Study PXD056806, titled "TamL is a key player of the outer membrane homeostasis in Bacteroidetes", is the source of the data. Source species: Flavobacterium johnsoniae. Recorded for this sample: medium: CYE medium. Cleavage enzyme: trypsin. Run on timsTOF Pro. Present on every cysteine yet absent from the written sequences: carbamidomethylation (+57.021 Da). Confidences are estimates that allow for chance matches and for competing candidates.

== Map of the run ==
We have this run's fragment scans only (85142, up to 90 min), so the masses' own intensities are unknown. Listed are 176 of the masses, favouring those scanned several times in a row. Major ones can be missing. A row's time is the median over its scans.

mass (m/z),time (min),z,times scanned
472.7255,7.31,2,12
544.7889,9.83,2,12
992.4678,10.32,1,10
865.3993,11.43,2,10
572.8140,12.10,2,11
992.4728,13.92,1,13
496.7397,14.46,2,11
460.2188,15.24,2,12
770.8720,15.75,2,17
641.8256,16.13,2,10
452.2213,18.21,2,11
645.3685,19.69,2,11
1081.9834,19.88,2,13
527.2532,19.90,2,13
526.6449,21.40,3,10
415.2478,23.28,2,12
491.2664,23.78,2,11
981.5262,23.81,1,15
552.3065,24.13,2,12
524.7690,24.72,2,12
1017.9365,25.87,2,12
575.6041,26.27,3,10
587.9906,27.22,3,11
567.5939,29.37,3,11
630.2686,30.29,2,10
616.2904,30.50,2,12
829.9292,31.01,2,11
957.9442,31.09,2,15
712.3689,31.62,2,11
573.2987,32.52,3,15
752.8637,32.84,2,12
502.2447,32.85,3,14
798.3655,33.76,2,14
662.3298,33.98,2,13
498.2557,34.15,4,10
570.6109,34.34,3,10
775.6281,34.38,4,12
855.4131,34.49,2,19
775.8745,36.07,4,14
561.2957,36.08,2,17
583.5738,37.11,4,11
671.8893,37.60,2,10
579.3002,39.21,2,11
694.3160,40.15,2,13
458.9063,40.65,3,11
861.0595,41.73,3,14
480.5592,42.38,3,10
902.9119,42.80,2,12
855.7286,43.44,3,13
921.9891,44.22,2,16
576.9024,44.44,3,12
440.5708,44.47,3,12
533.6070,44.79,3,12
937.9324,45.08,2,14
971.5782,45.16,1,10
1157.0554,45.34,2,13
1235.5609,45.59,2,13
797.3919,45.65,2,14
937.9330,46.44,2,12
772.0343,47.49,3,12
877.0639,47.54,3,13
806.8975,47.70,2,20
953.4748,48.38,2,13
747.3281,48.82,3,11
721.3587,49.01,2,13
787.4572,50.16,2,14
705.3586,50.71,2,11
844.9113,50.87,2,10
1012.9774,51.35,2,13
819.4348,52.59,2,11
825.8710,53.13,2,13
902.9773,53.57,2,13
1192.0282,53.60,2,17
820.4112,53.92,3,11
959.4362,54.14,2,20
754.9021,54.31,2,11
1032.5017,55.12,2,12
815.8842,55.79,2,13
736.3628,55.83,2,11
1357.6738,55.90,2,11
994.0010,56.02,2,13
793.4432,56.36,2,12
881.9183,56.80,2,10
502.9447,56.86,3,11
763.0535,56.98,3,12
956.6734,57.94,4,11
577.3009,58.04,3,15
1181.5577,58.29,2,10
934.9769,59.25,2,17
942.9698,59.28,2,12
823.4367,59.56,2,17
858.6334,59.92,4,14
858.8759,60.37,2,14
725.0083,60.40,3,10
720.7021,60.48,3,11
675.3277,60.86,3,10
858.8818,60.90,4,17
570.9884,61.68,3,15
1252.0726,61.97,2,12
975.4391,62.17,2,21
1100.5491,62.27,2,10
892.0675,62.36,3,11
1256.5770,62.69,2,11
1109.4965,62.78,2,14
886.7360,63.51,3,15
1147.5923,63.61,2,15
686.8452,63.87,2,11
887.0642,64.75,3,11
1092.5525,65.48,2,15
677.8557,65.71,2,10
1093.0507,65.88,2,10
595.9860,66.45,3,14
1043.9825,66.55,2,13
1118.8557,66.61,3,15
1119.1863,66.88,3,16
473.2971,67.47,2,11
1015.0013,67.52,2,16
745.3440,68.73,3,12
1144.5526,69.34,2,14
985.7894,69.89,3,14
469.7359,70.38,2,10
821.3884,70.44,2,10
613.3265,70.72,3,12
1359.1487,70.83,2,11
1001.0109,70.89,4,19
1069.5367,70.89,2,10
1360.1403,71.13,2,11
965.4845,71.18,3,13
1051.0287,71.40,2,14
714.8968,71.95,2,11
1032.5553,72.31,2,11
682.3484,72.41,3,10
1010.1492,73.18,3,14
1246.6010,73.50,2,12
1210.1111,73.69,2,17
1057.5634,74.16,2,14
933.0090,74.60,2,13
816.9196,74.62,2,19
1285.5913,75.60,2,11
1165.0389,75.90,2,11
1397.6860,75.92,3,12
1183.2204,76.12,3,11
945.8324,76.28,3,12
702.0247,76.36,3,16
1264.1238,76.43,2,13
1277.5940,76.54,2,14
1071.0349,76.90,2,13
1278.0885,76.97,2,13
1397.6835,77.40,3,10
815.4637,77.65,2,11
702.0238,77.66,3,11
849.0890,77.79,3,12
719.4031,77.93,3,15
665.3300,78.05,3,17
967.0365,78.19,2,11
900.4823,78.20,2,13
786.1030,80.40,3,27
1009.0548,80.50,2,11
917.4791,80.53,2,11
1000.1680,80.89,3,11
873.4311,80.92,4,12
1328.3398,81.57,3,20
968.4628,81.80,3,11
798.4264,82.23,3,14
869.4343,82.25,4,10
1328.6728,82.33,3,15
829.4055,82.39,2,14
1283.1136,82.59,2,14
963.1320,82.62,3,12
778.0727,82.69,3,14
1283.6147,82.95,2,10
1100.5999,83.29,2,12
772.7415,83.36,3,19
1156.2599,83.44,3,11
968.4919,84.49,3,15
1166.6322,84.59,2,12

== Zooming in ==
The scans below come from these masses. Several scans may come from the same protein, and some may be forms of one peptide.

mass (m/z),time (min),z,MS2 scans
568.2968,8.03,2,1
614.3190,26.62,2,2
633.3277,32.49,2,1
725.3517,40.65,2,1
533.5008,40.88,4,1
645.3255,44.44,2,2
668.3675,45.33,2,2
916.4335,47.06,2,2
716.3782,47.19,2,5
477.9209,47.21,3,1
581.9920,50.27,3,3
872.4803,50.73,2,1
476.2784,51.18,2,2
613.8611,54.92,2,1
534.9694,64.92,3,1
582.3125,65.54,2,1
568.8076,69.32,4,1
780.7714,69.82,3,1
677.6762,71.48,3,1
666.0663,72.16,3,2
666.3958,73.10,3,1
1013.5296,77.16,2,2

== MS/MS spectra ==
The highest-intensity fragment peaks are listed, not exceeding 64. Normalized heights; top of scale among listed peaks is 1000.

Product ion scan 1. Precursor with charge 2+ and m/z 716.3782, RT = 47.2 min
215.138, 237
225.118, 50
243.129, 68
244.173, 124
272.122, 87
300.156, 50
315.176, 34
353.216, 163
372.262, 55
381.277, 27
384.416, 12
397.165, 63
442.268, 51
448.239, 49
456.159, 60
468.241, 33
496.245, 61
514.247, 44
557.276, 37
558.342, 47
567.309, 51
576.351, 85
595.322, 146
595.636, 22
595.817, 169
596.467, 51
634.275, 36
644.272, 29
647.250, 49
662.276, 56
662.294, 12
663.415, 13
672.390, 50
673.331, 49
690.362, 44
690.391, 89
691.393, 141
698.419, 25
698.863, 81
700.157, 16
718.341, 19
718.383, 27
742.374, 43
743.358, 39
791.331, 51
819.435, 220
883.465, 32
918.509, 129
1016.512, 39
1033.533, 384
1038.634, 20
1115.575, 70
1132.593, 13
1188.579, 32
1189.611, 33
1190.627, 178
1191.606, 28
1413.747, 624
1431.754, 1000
Proposed peptide: EIGVDVENGFKPK, 0.99
From: DNA topoisomerase 1 (topA, A5FIU3)
Fragment ions:
m/z 372.262: y3
m/z 576.351: y5
m/z 690.391: y6
m/z 819.435: y7
m/z 918.509: y8
m/z 1033.533: y9
m/z 1132.593: y10
m/z 1189.611: y11
m/z 595.322: y11^2
m/z 300.156: b3
m/z 514.247: b5
m/z 742.374: b7
m/z 1188.579: b11
m/z 1016.512: y9-NH3
m/z 1115.575: y10-NH3
m/z 496.245: b5-H2O
m/z 215.138: a2
m/z 1431.754: precursor
m/z 272.122: internal GVD

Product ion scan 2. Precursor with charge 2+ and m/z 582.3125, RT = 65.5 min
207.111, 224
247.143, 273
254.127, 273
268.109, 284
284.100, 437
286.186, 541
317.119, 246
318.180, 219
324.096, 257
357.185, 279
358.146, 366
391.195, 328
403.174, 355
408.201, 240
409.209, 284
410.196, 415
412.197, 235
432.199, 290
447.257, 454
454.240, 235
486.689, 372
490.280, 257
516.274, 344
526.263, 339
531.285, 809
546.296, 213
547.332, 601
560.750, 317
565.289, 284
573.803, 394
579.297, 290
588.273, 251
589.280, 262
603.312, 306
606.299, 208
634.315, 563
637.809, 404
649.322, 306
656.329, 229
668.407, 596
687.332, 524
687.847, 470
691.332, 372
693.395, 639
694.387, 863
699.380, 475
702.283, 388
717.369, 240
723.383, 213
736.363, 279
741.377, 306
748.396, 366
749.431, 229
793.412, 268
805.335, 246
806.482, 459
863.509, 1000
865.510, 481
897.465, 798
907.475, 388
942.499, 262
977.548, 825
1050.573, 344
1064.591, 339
Proposed peptide: WNGLFVNVSK, 0.99
From: DNA topoisomerase 1 (topA, A5FIU3)
Fragment ions:
m/z 447.257: y4
m/z 693.395: y6
m/z 806.482: y7
m/z 863.509: y8
m/z 977.548: y9
m/z 358.146: b3
m/z 717.369: b6
m/z 284.100: b2-NH3
m/z 573.803: precursor-NH3^2

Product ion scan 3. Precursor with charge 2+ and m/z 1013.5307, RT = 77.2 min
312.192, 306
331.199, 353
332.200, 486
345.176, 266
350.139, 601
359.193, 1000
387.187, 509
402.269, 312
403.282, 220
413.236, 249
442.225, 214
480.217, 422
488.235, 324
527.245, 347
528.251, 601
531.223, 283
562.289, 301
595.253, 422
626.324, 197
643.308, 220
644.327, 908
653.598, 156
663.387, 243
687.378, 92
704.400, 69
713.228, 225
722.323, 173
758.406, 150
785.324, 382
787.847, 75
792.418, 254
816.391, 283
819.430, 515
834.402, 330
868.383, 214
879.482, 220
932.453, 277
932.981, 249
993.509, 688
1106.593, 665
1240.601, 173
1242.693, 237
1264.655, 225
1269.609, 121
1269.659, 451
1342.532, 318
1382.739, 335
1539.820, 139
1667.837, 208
Proposed peptide: TSGLEGVLYIDSQNFAIAK, 0.90
From: Carboxypeptidase-like regulatory domain-containing protein (Fjoh_0576, A5FMF7)
Fragment ions:
m/z 402.269: y4
m/z 663.387: y6
m/z 993.509: y9
m/z 1106.593: y10
m/z 1269.659: y11
m/z 1382.739: y12
m/z 1667.837: y15
m/z 359.193: b4
m/z 488.235: b5
m/z 644.327: b7
m/z 527.245: b6-H2O
m/z 626.324: b7-H2O
m/z 331.199: a4
m/z 332.200: internal FAI
m/z 387.187: internal SGLE

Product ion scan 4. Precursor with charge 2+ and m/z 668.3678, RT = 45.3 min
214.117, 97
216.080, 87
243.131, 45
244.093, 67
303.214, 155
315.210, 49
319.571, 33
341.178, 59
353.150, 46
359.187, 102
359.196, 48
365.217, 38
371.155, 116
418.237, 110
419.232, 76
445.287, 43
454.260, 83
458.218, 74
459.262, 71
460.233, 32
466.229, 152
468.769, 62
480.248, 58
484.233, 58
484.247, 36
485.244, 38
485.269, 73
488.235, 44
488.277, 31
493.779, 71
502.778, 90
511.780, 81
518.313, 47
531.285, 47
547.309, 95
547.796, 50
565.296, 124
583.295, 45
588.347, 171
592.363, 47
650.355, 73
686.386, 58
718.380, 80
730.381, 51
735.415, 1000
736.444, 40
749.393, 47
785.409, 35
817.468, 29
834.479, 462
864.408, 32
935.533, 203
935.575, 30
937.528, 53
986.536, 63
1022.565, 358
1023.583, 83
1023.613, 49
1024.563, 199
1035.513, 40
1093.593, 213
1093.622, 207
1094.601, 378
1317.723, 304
Proposed peptide: EIASTVFAVDKR, 0.99
From: Carboxypeptidase-like regulatory domain-containing protein (Fjoh_0576, A5FMF7)
Fragment ions:
m/z 303.214: y2
m/z 418.237: y3
m/z 588.347: y5
m/z 735.415: y6
m/z 834.479: y7
m/z 935.533: y8
m/z 1022.565: y9
m/z 511.780: y9^2
m/z 1093.593: y10
m/z 547.309: y10^2
m/z 243.131: b2
m/z 718.380: y6-NH3
m/z 817.468: y7-NH3
m/z 459.262: y8-H2O^2
m/z 502.778: y9-H2O^2
m/z 484.247: b5-H2O
m/z 730.381: b7-H2O
m/z 419.232: internal TVFA

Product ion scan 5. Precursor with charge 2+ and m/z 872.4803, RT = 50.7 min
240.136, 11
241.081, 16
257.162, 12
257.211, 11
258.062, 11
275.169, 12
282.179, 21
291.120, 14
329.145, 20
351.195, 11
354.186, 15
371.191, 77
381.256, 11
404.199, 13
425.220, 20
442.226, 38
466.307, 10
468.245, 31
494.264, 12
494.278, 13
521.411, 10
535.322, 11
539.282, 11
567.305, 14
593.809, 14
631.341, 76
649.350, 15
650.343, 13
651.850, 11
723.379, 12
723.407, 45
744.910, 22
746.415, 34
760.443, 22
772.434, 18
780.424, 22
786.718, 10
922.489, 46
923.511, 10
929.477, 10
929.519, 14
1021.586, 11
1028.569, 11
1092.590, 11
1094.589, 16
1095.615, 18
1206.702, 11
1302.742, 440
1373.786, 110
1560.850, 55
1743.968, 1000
Proposed peptide: ALADAPIAVYKGEAVQK, 0.90
From: DNA topoisomerase 1 (topA, A5FIU3)
Fragment ions:
m/z 275.169: y2
m/z 631.341: y6
m/z 922.489: y8
m/z 1021.586: y9
m/z 1092.590: y10
m/z 1302.742: y12
m/z 1373.786: y13
m/z 744.910: y14^2
m/z 780.424: y15^2
m/z 371.191: b4
m/z 442.226: b5
m/z 539.282: b6
m/z 723.407: b8
m/z 650.343: b13^2
m/z 257.162: y2-H2O
m/z 1095.615: b11-H2O
m/z 1743.968: precursor
m/z 282.179: internal API

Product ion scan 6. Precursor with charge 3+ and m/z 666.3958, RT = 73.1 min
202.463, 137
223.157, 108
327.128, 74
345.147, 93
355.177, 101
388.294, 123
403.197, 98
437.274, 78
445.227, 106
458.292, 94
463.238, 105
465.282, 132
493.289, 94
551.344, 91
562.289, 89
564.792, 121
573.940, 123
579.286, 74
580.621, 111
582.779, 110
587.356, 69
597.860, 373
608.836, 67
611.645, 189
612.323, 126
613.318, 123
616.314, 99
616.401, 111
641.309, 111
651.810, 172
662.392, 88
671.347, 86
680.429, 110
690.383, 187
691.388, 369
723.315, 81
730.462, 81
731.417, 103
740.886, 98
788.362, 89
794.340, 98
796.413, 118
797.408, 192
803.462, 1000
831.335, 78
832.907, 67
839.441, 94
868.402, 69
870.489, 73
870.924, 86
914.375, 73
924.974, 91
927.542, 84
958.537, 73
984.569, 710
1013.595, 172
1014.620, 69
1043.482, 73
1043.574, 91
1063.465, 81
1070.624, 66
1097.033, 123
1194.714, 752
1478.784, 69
Proposed peptide: KIIN(deam)GYIPIGPVDLDLKK, 0.85
From: Carboxypeptidase-like regulatory domain-containing protein (Fjoh_0576, A5FMF7)
Fragment ions:
m/z 388.294: y3
m/z 616.401: y5
m/z 731.417: y6
m/z 927.542: y8
m/z 984.569: y9
m/z 1194.714: y11
m/z 597.860: y11^2
m/z 690.383: b6
m/z 803.462: b7
m/z 1013.595: b9
m/z 1070.624: b10
m/z 691.388: b13^2

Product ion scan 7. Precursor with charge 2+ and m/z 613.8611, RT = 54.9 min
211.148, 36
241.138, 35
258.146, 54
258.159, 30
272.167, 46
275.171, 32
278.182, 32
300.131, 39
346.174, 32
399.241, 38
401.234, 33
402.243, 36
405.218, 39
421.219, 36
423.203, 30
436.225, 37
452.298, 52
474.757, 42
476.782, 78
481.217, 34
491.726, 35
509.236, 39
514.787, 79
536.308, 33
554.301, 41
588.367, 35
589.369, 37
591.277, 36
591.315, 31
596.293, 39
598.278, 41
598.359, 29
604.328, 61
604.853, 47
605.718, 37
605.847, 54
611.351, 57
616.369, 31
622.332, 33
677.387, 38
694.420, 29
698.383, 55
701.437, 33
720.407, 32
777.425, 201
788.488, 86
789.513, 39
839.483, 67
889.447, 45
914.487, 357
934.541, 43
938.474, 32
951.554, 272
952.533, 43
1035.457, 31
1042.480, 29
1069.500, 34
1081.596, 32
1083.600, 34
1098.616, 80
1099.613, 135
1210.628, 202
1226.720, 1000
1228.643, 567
Proposed peptide: KFYSISLIQK, 0.99
From: Carboxypeptidase-like regulatory domain-containing protein (Fjoh_0576, A5FMF7)
Fragment ions:
m/z 275.171: y2
m/z 588.367: y5
m/z 788.488: y7
m/z 951.554: y8
m/z 1098.616: y9
m/z 839.483: b7
m/z 952.533: b8
m/z 476.782: b8^2
m/z 258.146: y2-NH3
m/z 1081.596: y9-NH3
m/z 258.159: b2-H2O
m/z 421.219: b3-H2O
m/z 509.236: b4-NH3
m/z 622.332: b5-NH3
m/z 934.541: b8-H2O
m/z 604.853: precursor-H2O^2
m/z 1226.720: precursor

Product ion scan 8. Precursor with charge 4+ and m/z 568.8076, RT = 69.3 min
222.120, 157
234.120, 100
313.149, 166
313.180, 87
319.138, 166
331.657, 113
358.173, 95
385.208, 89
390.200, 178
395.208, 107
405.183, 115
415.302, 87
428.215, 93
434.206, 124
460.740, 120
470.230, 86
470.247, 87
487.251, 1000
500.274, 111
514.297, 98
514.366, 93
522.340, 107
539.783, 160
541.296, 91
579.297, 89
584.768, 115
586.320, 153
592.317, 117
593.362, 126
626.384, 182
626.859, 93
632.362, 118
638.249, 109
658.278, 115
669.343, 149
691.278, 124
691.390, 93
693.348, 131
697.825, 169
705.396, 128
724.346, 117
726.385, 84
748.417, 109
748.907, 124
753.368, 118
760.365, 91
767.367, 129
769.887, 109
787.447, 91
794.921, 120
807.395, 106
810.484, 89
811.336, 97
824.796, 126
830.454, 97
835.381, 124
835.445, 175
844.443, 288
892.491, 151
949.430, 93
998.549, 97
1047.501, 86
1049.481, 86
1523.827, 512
Proposed peptide: IKGVLDISGIHEFNYVPNEK, 0.90
From: Carboxypeptidase-like regulatory domain-containing protein (Fjoh_0576, A5FMF7)
Fragment ions:
m/z 390.200: y3
m/z 487.251: y4
m/z 586.320: y5
m/z 767.367: y13^2
m/z 626.384: b6
m/z 705.396: b13^2
m/z 1523.827: b14
m/z 470.230: y4-NH3
m/z 835.445: b15-NH3^2
m/z 385.208: internal GVLD

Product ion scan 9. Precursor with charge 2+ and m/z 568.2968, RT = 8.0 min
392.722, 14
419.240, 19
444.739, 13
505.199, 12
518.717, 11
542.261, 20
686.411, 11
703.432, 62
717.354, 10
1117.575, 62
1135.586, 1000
Proposed peptide: TESDKRFPR, 0.90
From: Carboxypeptidase-like regulatory domain-containing protein (Fjoh_0576, A5FMF7)
Fragment ions:
m/z 419.240: y3
m/z 703.432: y5
m/z 717.354: b6
m/z 686.411: y5-NH3
m/z 444.739: y7-NH3^2
m/z 1135.586: precursor

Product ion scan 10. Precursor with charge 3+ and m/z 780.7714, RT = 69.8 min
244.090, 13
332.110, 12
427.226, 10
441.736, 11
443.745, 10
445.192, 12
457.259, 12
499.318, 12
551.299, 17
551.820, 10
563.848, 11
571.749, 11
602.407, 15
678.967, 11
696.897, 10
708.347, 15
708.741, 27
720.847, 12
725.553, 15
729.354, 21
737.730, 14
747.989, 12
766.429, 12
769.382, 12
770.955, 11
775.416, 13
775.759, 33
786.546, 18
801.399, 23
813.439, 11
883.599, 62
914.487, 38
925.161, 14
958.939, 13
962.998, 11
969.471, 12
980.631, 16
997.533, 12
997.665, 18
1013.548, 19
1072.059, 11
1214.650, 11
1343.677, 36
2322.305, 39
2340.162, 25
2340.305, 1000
Proposed peptide: TDDLKEVIVSNENPALTIIKK, 0.90
From: Carboxypeptidase-like regulatory domain-containing protein (Fjoh_0576, A5FMF7)
Fragment ions:
m/z 786.546: y7
m/z 883.599: y8
m/z 499.318: y9^2
m/z 563.848: y10^2
m/z 332.110: b3
m/z 445.192: b4
m/z 801.399: b7
m/z 914.487: b8
m/z 1013.548: b9
m/z 1214.650: b11
m/z 1343.677: b12
m/z 729.354: b13^2
m/z 980.631: y9-NH3
m/z 720.847: b13-NH3^2
m/z 769.382: b14-NH3^2
m/z 2340.305: precursor

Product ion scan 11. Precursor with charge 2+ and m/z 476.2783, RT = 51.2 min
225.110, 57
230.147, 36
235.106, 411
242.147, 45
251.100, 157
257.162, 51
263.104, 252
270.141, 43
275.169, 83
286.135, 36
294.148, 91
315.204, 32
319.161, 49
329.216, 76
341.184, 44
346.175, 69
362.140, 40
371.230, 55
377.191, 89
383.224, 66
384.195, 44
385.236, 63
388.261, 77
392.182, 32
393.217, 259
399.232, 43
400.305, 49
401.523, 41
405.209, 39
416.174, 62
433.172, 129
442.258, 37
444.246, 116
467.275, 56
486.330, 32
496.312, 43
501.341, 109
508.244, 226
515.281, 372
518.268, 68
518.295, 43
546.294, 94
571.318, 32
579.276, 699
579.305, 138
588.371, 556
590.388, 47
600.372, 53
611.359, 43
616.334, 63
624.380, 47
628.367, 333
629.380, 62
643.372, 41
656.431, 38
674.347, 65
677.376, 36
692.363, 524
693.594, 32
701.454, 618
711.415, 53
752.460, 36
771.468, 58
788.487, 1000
Relative to scan 7, the neutral mass is about 275.17 Da lighter. The peaks in common include that scan's y2, y5 and y7. Shifted by that mass: scan 7's b8 to 677.376 (b6 here).
Proposed peptide: YSISLIQK, 0.99
From: Carboxypeptidase-like regulatory domain-containing protein (Fjoh_0576, A5FMF7)
Fragment ions:
m/z 275.169: y2
m/z 388.261: y3
m/z 501.341: y4
m/z 588.371: y5
m/z 701.454: y6
m/z 788.487: y7
m/z 251.100: b2
m/z 677.376: b6
m/z 257.162: y2-H2O
m/z 371.230: y3-NH3
m/z 771.468: y7-NH3
m/z 346.175: b3-H2O
m/z 546.294: b5-H2O
m/z 467.275: precursor-H2O^2

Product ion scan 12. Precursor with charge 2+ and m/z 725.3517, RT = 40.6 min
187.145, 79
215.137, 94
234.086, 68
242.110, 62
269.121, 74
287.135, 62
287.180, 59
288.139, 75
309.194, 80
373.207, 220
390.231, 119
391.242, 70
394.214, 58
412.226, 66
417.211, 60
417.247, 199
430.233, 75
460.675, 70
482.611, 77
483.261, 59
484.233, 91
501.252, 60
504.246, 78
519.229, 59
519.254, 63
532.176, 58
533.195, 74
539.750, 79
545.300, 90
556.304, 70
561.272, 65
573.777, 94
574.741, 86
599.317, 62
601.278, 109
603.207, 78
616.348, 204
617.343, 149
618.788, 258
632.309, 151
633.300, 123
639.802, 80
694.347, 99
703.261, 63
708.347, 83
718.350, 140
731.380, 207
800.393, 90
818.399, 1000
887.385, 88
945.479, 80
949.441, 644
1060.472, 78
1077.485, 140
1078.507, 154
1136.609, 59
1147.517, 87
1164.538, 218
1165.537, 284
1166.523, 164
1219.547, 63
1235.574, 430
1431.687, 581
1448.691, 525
Proposed peptide: TLASQMSDAQLER, 0.99
From: DNA topoisomerase 1 (topA, A5FIU3)
Fragment ions:
m/z 417.247: y3
m/z 545.300: y4
m/z 616.348: y5
m/z 731.380: y6
m/z 818.399: y7
m/z 949.441: y8
m/z 1077.485: y9
m/z 1164.538: y10
m/z 1235.574: y11
m/z 215.137: b2
m/z 373.207: b4
m/z 632.309: b6
m/z 287.135: y2-NH3
m/z 599.317: y5-NH3
m/z 800.393: y7-H2O
m/z 1060.472: y9-NH3
m/z 1147.517: y10-NH3
m/z 483.261: b5-H2O
m/z 484.233: b5-NH3
m/z 887.385: b9-H2O
m/z 187.145: a2
m/z 1165.537: y10+i

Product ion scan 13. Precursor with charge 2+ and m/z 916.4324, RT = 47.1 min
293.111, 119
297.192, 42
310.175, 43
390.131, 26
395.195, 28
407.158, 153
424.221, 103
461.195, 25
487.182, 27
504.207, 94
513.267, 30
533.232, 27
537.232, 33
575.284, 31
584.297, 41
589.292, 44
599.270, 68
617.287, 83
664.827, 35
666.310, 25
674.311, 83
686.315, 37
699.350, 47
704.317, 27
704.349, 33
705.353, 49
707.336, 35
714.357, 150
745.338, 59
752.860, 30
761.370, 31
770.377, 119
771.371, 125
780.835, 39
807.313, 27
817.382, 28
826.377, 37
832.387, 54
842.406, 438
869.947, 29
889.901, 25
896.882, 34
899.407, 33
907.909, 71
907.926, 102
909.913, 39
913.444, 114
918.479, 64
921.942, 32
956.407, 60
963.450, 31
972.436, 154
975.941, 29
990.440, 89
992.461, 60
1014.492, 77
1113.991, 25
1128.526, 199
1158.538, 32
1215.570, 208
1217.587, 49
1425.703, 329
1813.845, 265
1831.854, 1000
Proposed peptide: YENPISNTAPASYNYK, 0.99
From: Carboxypeptidase-like regulatory domain-containing protein (Fjoh_0576, A5FMF7)
Fragment ions:
m/z 310.175: y2
m/z 424.221: y3
m/z 674.311: y5
m/z 745.338: y6
m/z 842.406: y7
m/z 913.444: y8
m/z 1014.492: y9
m/z 1128.526: y10
m/z 1215.570: y11
m/z 664.827: y12^2
m/z 1425.703: y13
m/z 770.377: y14^2
m/z 293.111: b2
m/z 407.158: b3
m/z 504.207: b4
m/z 617.287: b5
m/z 704.317: b6
m/z 990.440: b9
m/z 1158.538: b11
m/z 599.270: y11-H2O^2
m/z 704.349: y13-H2O^2
m/z 761.370: y14-H2O^2
m/z 826.377: y15-NH3^2
m/z 390.131: b3-NH3
m/z 487.182: b4-NH3
m/z 686.315: b6-H2O
m/z 972.436: b9-H2O
m/z 589.292: a5
m/z 907.909: precursor-NH3^2
m/z 1831.854: precursor
m/z 513.267: internal PISNT
m/z 533.232: internal PASYN

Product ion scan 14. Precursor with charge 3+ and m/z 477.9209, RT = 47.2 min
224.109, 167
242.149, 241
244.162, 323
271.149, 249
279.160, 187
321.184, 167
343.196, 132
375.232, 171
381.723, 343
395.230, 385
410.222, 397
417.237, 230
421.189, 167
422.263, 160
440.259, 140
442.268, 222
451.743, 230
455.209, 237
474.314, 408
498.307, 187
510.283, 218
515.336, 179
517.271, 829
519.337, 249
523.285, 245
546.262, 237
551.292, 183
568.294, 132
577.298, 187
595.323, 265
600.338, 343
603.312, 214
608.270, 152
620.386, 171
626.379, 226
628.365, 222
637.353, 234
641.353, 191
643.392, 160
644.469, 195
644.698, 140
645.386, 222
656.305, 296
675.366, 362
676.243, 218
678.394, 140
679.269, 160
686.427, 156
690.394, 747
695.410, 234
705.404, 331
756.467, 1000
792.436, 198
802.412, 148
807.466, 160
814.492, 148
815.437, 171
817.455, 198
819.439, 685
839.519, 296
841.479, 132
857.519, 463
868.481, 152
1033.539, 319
The same neutral mass as scan 1, in a different charge state and at about the same time. Shared peaks include that scan's y6, y7, y9 and y11^2.
Proposed peptide: EIGVDVENGFKPK, 0.99
From: DNA topoisomerase 1 (topA, A5FIU3)
Fragment ions:
m/z 244.162: y2
m/z 519.337: y4
m/z 690.394: y6
m/z 819.439: y7
m/z 410.222: y7^2
m/z 1033.539: y9
m/z 517.271: y9^2
m/z 595.323: y11^2
m/z 802.412: y7-NH3

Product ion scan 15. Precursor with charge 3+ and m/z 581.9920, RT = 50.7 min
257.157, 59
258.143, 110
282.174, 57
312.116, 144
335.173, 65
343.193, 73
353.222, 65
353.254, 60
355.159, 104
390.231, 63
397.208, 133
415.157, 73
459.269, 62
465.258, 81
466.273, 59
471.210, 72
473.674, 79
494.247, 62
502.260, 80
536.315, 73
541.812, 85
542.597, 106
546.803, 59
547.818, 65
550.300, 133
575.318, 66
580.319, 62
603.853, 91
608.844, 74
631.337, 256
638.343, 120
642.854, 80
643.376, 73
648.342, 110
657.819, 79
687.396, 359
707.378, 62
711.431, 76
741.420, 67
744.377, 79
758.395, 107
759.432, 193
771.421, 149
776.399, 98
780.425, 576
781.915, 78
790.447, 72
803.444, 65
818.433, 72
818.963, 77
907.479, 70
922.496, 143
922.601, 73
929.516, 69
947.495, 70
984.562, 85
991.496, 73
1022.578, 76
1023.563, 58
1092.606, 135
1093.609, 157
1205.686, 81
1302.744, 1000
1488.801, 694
Same neutral mass as scan 5, at another charge and at about the same time. Shared peaks include scan 5's y6, y8, y10, y12 and y15^2.
Proposed peptide: ALADAPIAVYKGEAVQK, 0.99
From: DNA topoisomerase 1 (topA, A5FIU3)
Fragment ions:
m/z 631.337: y6
m/z 759.432: y7
m/z 922.496: y8
m/z 1092.606: y10
m/z 546.803: y10^2
m/z 1205.686: y11
m/z 1302.744: y12
m/z 687.396: y13^2
m/z 1488.801: y14
m/z 780.425: y15^2
m/z 258.143: y2-NH3
m/z 741.420: y7-H2O
m/z 771.421: y15-H2O^2
m/z 355.159: internal ADAP
m/z 397.208: internal DAPI
m/z 1093.609: y10+i

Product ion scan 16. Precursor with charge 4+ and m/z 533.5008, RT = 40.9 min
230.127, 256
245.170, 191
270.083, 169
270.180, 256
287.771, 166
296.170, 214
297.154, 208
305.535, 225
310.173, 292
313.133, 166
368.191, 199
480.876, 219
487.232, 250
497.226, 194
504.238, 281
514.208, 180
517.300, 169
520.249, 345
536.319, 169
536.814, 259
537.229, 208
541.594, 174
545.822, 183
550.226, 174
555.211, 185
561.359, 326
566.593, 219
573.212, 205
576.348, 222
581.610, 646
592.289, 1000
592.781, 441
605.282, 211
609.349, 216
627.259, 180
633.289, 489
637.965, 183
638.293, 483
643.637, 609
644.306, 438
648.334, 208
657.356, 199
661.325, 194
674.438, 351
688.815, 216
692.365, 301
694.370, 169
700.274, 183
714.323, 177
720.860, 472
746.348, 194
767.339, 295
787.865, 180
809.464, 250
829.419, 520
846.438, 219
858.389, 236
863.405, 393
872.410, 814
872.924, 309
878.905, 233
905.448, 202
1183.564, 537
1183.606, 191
Proposed peptide: MAWGNMEKPEQHVGPEYK, 0.90
From: Carboxypeptidase-like regulatory domain-containing protein (Fjoh_0576, A5FMF7)
Fragment ions:
m/z 310.173: y2
m/z 297.154: y5^2
m/z 692.365: y6
m/z 829.419: y7
m/z 1183.564: y10
m/z 592.289: y10^2
m/z 720.860: y12^2
m/z 581.610: y15^3
m/z 643.637: y16^3
m/z 863.405: y15-NH3^2

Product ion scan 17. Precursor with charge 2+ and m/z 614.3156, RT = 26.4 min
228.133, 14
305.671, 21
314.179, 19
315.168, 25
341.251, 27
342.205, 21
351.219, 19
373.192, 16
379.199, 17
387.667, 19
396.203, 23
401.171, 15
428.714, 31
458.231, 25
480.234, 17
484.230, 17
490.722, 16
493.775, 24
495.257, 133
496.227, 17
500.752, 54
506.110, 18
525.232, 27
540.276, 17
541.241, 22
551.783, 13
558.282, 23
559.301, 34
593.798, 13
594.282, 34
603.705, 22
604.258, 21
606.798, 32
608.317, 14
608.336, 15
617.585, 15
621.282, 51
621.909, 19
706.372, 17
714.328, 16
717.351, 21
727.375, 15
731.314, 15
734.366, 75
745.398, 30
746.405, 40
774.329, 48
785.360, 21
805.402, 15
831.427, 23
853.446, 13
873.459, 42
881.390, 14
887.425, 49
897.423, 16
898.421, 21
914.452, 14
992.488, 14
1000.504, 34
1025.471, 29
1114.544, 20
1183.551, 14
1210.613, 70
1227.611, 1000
Proposed peptide: LNLICTHNSR, 0.90
From: Protein-tyrosine-phosphatase (BKM63_18475, A0A1J7BQ63)
Fragment ions:
m/z 774.329: y6
m/z 387.667: y6^2
m/z 887.425: y7
m/z 1000.504: y8
m/z 500.752: y8^2
m/z 1114.544: y9
m/z 228.133: b2
m/z 496.227: y4-NH3

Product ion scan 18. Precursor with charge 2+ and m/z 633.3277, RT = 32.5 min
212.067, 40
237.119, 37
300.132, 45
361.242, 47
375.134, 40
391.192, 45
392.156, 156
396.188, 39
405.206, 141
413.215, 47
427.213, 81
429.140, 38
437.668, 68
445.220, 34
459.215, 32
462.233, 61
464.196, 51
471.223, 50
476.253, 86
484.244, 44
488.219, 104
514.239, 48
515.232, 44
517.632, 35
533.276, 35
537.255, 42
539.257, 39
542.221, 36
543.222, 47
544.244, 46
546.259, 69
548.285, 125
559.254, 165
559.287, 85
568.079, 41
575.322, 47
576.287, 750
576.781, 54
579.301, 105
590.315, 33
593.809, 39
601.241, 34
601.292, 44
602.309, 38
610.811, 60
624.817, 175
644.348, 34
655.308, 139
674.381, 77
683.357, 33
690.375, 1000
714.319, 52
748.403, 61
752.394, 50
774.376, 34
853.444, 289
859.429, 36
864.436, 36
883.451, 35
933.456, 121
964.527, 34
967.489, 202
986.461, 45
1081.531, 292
Proposed peptide: LANNYITATER, 0.99
From: DNA topoisomerase 1 (topA, A5FIU3)
Fragment ions:
m/z 405.206: y3
m/z 476.253: y4
m/z 690.375: y6
m/z 853.444: y7
m/z 967.489: y8
m/z 484.244: y8^2
m/z 1081.531: y9
m/z 576.781: y10^2
m/z 413.215: b4
m/z 576.287: b5
m/z 459.215: y4-NH3
m/z 559.287: y5-H2O
m/z 396.188: b4-NH3
m/z 559.254: b5-NH3
m/z 548.285: a5
m/z 624.817: precursor-NH3^2
m/z 300.132: internal ANN
m/z 392.156: internal NNY

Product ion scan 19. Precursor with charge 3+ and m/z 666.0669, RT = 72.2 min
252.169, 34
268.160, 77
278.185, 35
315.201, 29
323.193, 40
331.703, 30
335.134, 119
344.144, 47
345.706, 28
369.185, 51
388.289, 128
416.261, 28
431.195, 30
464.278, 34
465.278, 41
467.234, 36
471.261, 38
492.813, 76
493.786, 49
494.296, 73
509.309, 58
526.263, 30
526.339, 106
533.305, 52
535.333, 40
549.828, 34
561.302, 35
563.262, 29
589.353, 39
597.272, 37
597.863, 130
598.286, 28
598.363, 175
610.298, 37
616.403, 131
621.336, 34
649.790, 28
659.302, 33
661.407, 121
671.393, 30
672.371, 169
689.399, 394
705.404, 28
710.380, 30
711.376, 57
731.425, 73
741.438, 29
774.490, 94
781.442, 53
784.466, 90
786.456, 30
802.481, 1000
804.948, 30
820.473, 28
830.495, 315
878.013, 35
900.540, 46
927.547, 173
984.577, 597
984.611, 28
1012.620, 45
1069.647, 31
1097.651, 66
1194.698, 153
Relative to scan 6, the neutral mass is about 0.99 Da lighter. Recurring here: scan 6's y3, y5, y6, y8, y9, y11 and y11^2. Moved by the same mass: scan 6's b6 to 689.399, b7 to 802.481, b9 to 1012.620, b10 to 1069.647.
Proposed peptide: KIINGYIPIGPVDLDLKK, 0.99
From: Carboxypeptidase-like regulatory domain-containing protein (Fjoh_0576, A5FMF7)
Fragment ions:
m/z 388.289: y3
m/z 616.403: y5
m/z 731.425: y6
m/z 830.495: y7
m/z 927.547: y8
m/z 464.278: y8^2
m/z 984.577: y9
m/z 1097.651: y10
m/z 1194.698: y11
m/z 597.863: y11^2
m/z 878.013: y16^2
m/z 526.339: b5
m/z 689.399: b6
m/z 802.481: b7
m/z 1012.620: b9
m/z 1069.647: b10
m/z 535.333: b10^2
m/z 804.948: b15^2
m/z 589.353: y11-NH3^2
m/z 509.309: b5-NH3
m/z 671.393: b6-H2O
m/z 672.371: b6-NH3
m/z 784.466: b7-H2O
m/z 661.407: a6
m/z 774.490: a7
m/z 335.134: internal NGY
m/z 344.144: internal DLD
m/z 598.363: y11^2+i

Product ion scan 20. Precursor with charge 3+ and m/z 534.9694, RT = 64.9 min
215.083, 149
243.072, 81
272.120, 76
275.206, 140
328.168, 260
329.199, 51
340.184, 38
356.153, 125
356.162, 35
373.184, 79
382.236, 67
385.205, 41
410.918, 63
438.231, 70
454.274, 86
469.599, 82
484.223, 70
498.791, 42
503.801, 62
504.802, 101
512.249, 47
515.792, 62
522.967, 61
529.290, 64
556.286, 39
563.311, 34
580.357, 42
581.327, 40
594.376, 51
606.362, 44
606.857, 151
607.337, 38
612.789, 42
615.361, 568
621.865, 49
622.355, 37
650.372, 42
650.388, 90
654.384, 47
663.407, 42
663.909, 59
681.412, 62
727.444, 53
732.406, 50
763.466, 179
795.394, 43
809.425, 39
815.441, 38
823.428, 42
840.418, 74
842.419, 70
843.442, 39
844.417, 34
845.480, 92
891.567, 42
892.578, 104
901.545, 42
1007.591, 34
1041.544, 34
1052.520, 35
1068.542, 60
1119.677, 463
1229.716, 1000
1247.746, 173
Proposed peptide: unassigned

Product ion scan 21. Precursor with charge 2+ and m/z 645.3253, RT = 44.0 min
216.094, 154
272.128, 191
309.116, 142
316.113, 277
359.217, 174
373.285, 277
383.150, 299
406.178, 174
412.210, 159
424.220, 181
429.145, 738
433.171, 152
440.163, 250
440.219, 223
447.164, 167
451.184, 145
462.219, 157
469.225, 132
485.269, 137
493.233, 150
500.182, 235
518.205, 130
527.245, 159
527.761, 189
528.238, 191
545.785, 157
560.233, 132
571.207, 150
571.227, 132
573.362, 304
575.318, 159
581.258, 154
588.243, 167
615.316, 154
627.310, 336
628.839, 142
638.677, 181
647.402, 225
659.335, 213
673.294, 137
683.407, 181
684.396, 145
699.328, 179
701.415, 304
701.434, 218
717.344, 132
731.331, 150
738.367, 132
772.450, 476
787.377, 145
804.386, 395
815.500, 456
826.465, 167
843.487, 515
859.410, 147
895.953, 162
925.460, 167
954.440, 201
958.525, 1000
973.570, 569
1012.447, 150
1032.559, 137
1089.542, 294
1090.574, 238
Proposed peptide: EAMDAAQAEIIK, 0.99
From: DNA topoisomerase 1 (topA, A5FIU3)
Fragment ions:
m/z 373.285: y3
m/z 573.362: y5
m/z 701.415: y6
m/z 772.450: y7
m/z 843.487: y8
m/z 958.525: y9
m/z 1089.542: y10
m/z 683.407: y6-H2O
m/z 684.396: y6-NH3
m/z 826.465: y8-NH3
m/z 429.145: b4-H2O
m/z 500.182: b5-H2O
m/z 571.227: b6-H2O
m/z 1012.447: b10-H2O

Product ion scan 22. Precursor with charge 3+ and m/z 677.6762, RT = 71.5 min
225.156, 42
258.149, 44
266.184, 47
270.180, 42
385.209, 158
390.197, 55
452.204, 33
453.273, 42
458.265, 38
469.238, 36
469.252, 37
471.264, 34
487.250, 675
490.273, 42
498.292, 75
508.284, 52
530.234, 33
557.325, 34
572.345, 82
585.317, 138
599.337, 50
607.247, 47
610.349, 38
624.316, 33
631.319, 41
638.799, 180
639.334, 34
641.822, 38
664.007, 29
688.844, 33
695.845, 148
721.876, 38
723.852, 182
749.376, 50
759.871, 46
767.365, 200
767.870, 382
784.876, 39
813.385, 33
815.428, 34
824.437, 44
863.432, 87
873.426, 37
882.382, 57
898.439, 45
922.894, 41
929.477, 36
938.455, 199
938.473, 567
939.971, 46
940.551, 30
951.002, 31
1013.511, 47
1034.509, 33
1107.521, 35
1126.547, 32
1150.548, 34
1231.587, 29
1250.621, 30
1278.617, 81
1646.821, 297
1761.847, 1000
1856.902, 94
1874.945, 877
Against scan 8, the neutral mass is about 241.19 Da lighter. Recurring here: that scan's y3, y4 and y13^2.
Proposed peptide: GVLDISGIHEFNYVPNEK, 0.99
From: Carboxypeptidase-like regulatory domain-containing protein (Fjoh_0576, A5FMF7)
Fragment ions:
m/z 390.197: y3
m/z 487.250: y4
m/z 749.376: y6
m/z 863.432: y7
m/z 638.799: y10^2
m/z 723.852: y12^2
m/z 767.365: y13^2
m/z 1646.821: y14
m/z 1761.847: y15
m/z 1874.945: y16
m/z 270.180: b3
m/z 385.209: b4
m/z 498.292: b5
m/z 585.317: b6
m/z 641.822: b12^2
m/z 258.149: y2-H2O
m/z 469.238: y4-H2O
m/z 1856.902: y16-H2O
m/z 557.325: a6

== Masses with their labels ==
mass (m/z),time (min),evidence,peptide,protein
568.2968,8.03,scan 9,TESDKRFPR,Carboxypeptidase-like regulatory domain-containing protein (A5FMF7)
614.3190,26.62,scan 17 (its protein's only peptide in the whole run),LNLICTHNSR,Protein-tyrosine-phosphatase (A0A1J7BQ63) (rests on one peptide)
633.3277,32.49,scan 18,LANNYITATER,topA
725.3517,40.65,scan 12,TLASQMSDAQLER,topA
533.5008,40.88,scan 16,MAWGNMEKPEQHVGPEYK,Carboxypeptidase-like regulatory domain-containing protein (A5FMF7)
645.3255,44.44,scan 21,EAMDAAQAEIIK,topA
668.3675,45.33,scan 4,EIASTVFAVDKR,Carboxypeptidase-like regulatory domain-containing protein (A5FMF7)
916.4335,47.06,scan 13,YENPISNTAPASYNYK,Carboxypeptidase-like regulatory domain-containing protein (A5FMF7)
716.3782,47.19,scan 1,EIGVDVENGFKPK,topA
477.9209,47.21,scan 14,EIGVDVENGFKPK,topA
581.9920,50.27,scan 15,ALADAPIAVYKGEAVQK,topA
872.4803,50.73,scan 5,ALADAPIAVYKGEAVQK,topA
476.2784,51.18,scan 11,YSISLIQK,Carboxypeptidase-like regulatory domain-containing protein (A5FMF7)
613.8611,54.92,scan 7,KFYSISLIQK,Carboxypeptidase-like regulatory domain-containing protein (A5FMF7)
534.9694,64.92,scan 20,not assigned,-
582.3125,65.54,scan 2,WNGLFVNVSK,topA
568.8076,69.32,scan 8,IKGVLDISGIHEFNYVPNEK,Carboxypeptidase-like regulatory domain-containing protein (A5FMF7)
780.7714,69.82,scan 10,TDDLKEVIVSNENPALTIIKK,Carboxypeptidase-like regulatory domain-containing protein (A5FMF7)
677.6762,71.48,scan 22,GVLDISGIHEFNYVPNEK,Carboxypeptidase-like regulatory domain-containing protein (A5FMF7)
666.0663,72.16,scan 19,KIINGYIPIGPVDLDLKK,Carboxypeptidase-like regulatory domain-containing protein (A5FMF7)
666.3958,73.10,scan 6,KIIN(deam)GYIPIGPVDLDLKK,Carboxypeptidase-like regulatory domain-containing protein (A5FMF7)
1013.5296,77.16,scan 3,TSGLEGVLYIDSQNFAIAK,Carboxypeptidase-like regulatory domain-containing protein (A5FMF7)

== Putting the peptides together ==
- Scans 1, 2, 5, 12, 14, 15, 18 and 21: 6 peptides of DNA topoisomerase 1 (topA, A5FIU3). These scans cover residues 41-53, 295-306, 359-371, 425-435, 697-713 and 724-733 of its 839 residues.
- Scans 3, 4, 6, 7, 8, 9, 10, 11, 13, 16, 19 and 22: 11 peptides of Carboxypeptidase-like regulatory domain-containing protein (Fjoh_0576, A5FMF7). These scans cover residues 84-114, 241-256, 281-299, 304-323, 448-465, 534-545, 632-640 and 762-779 of its 831 residues.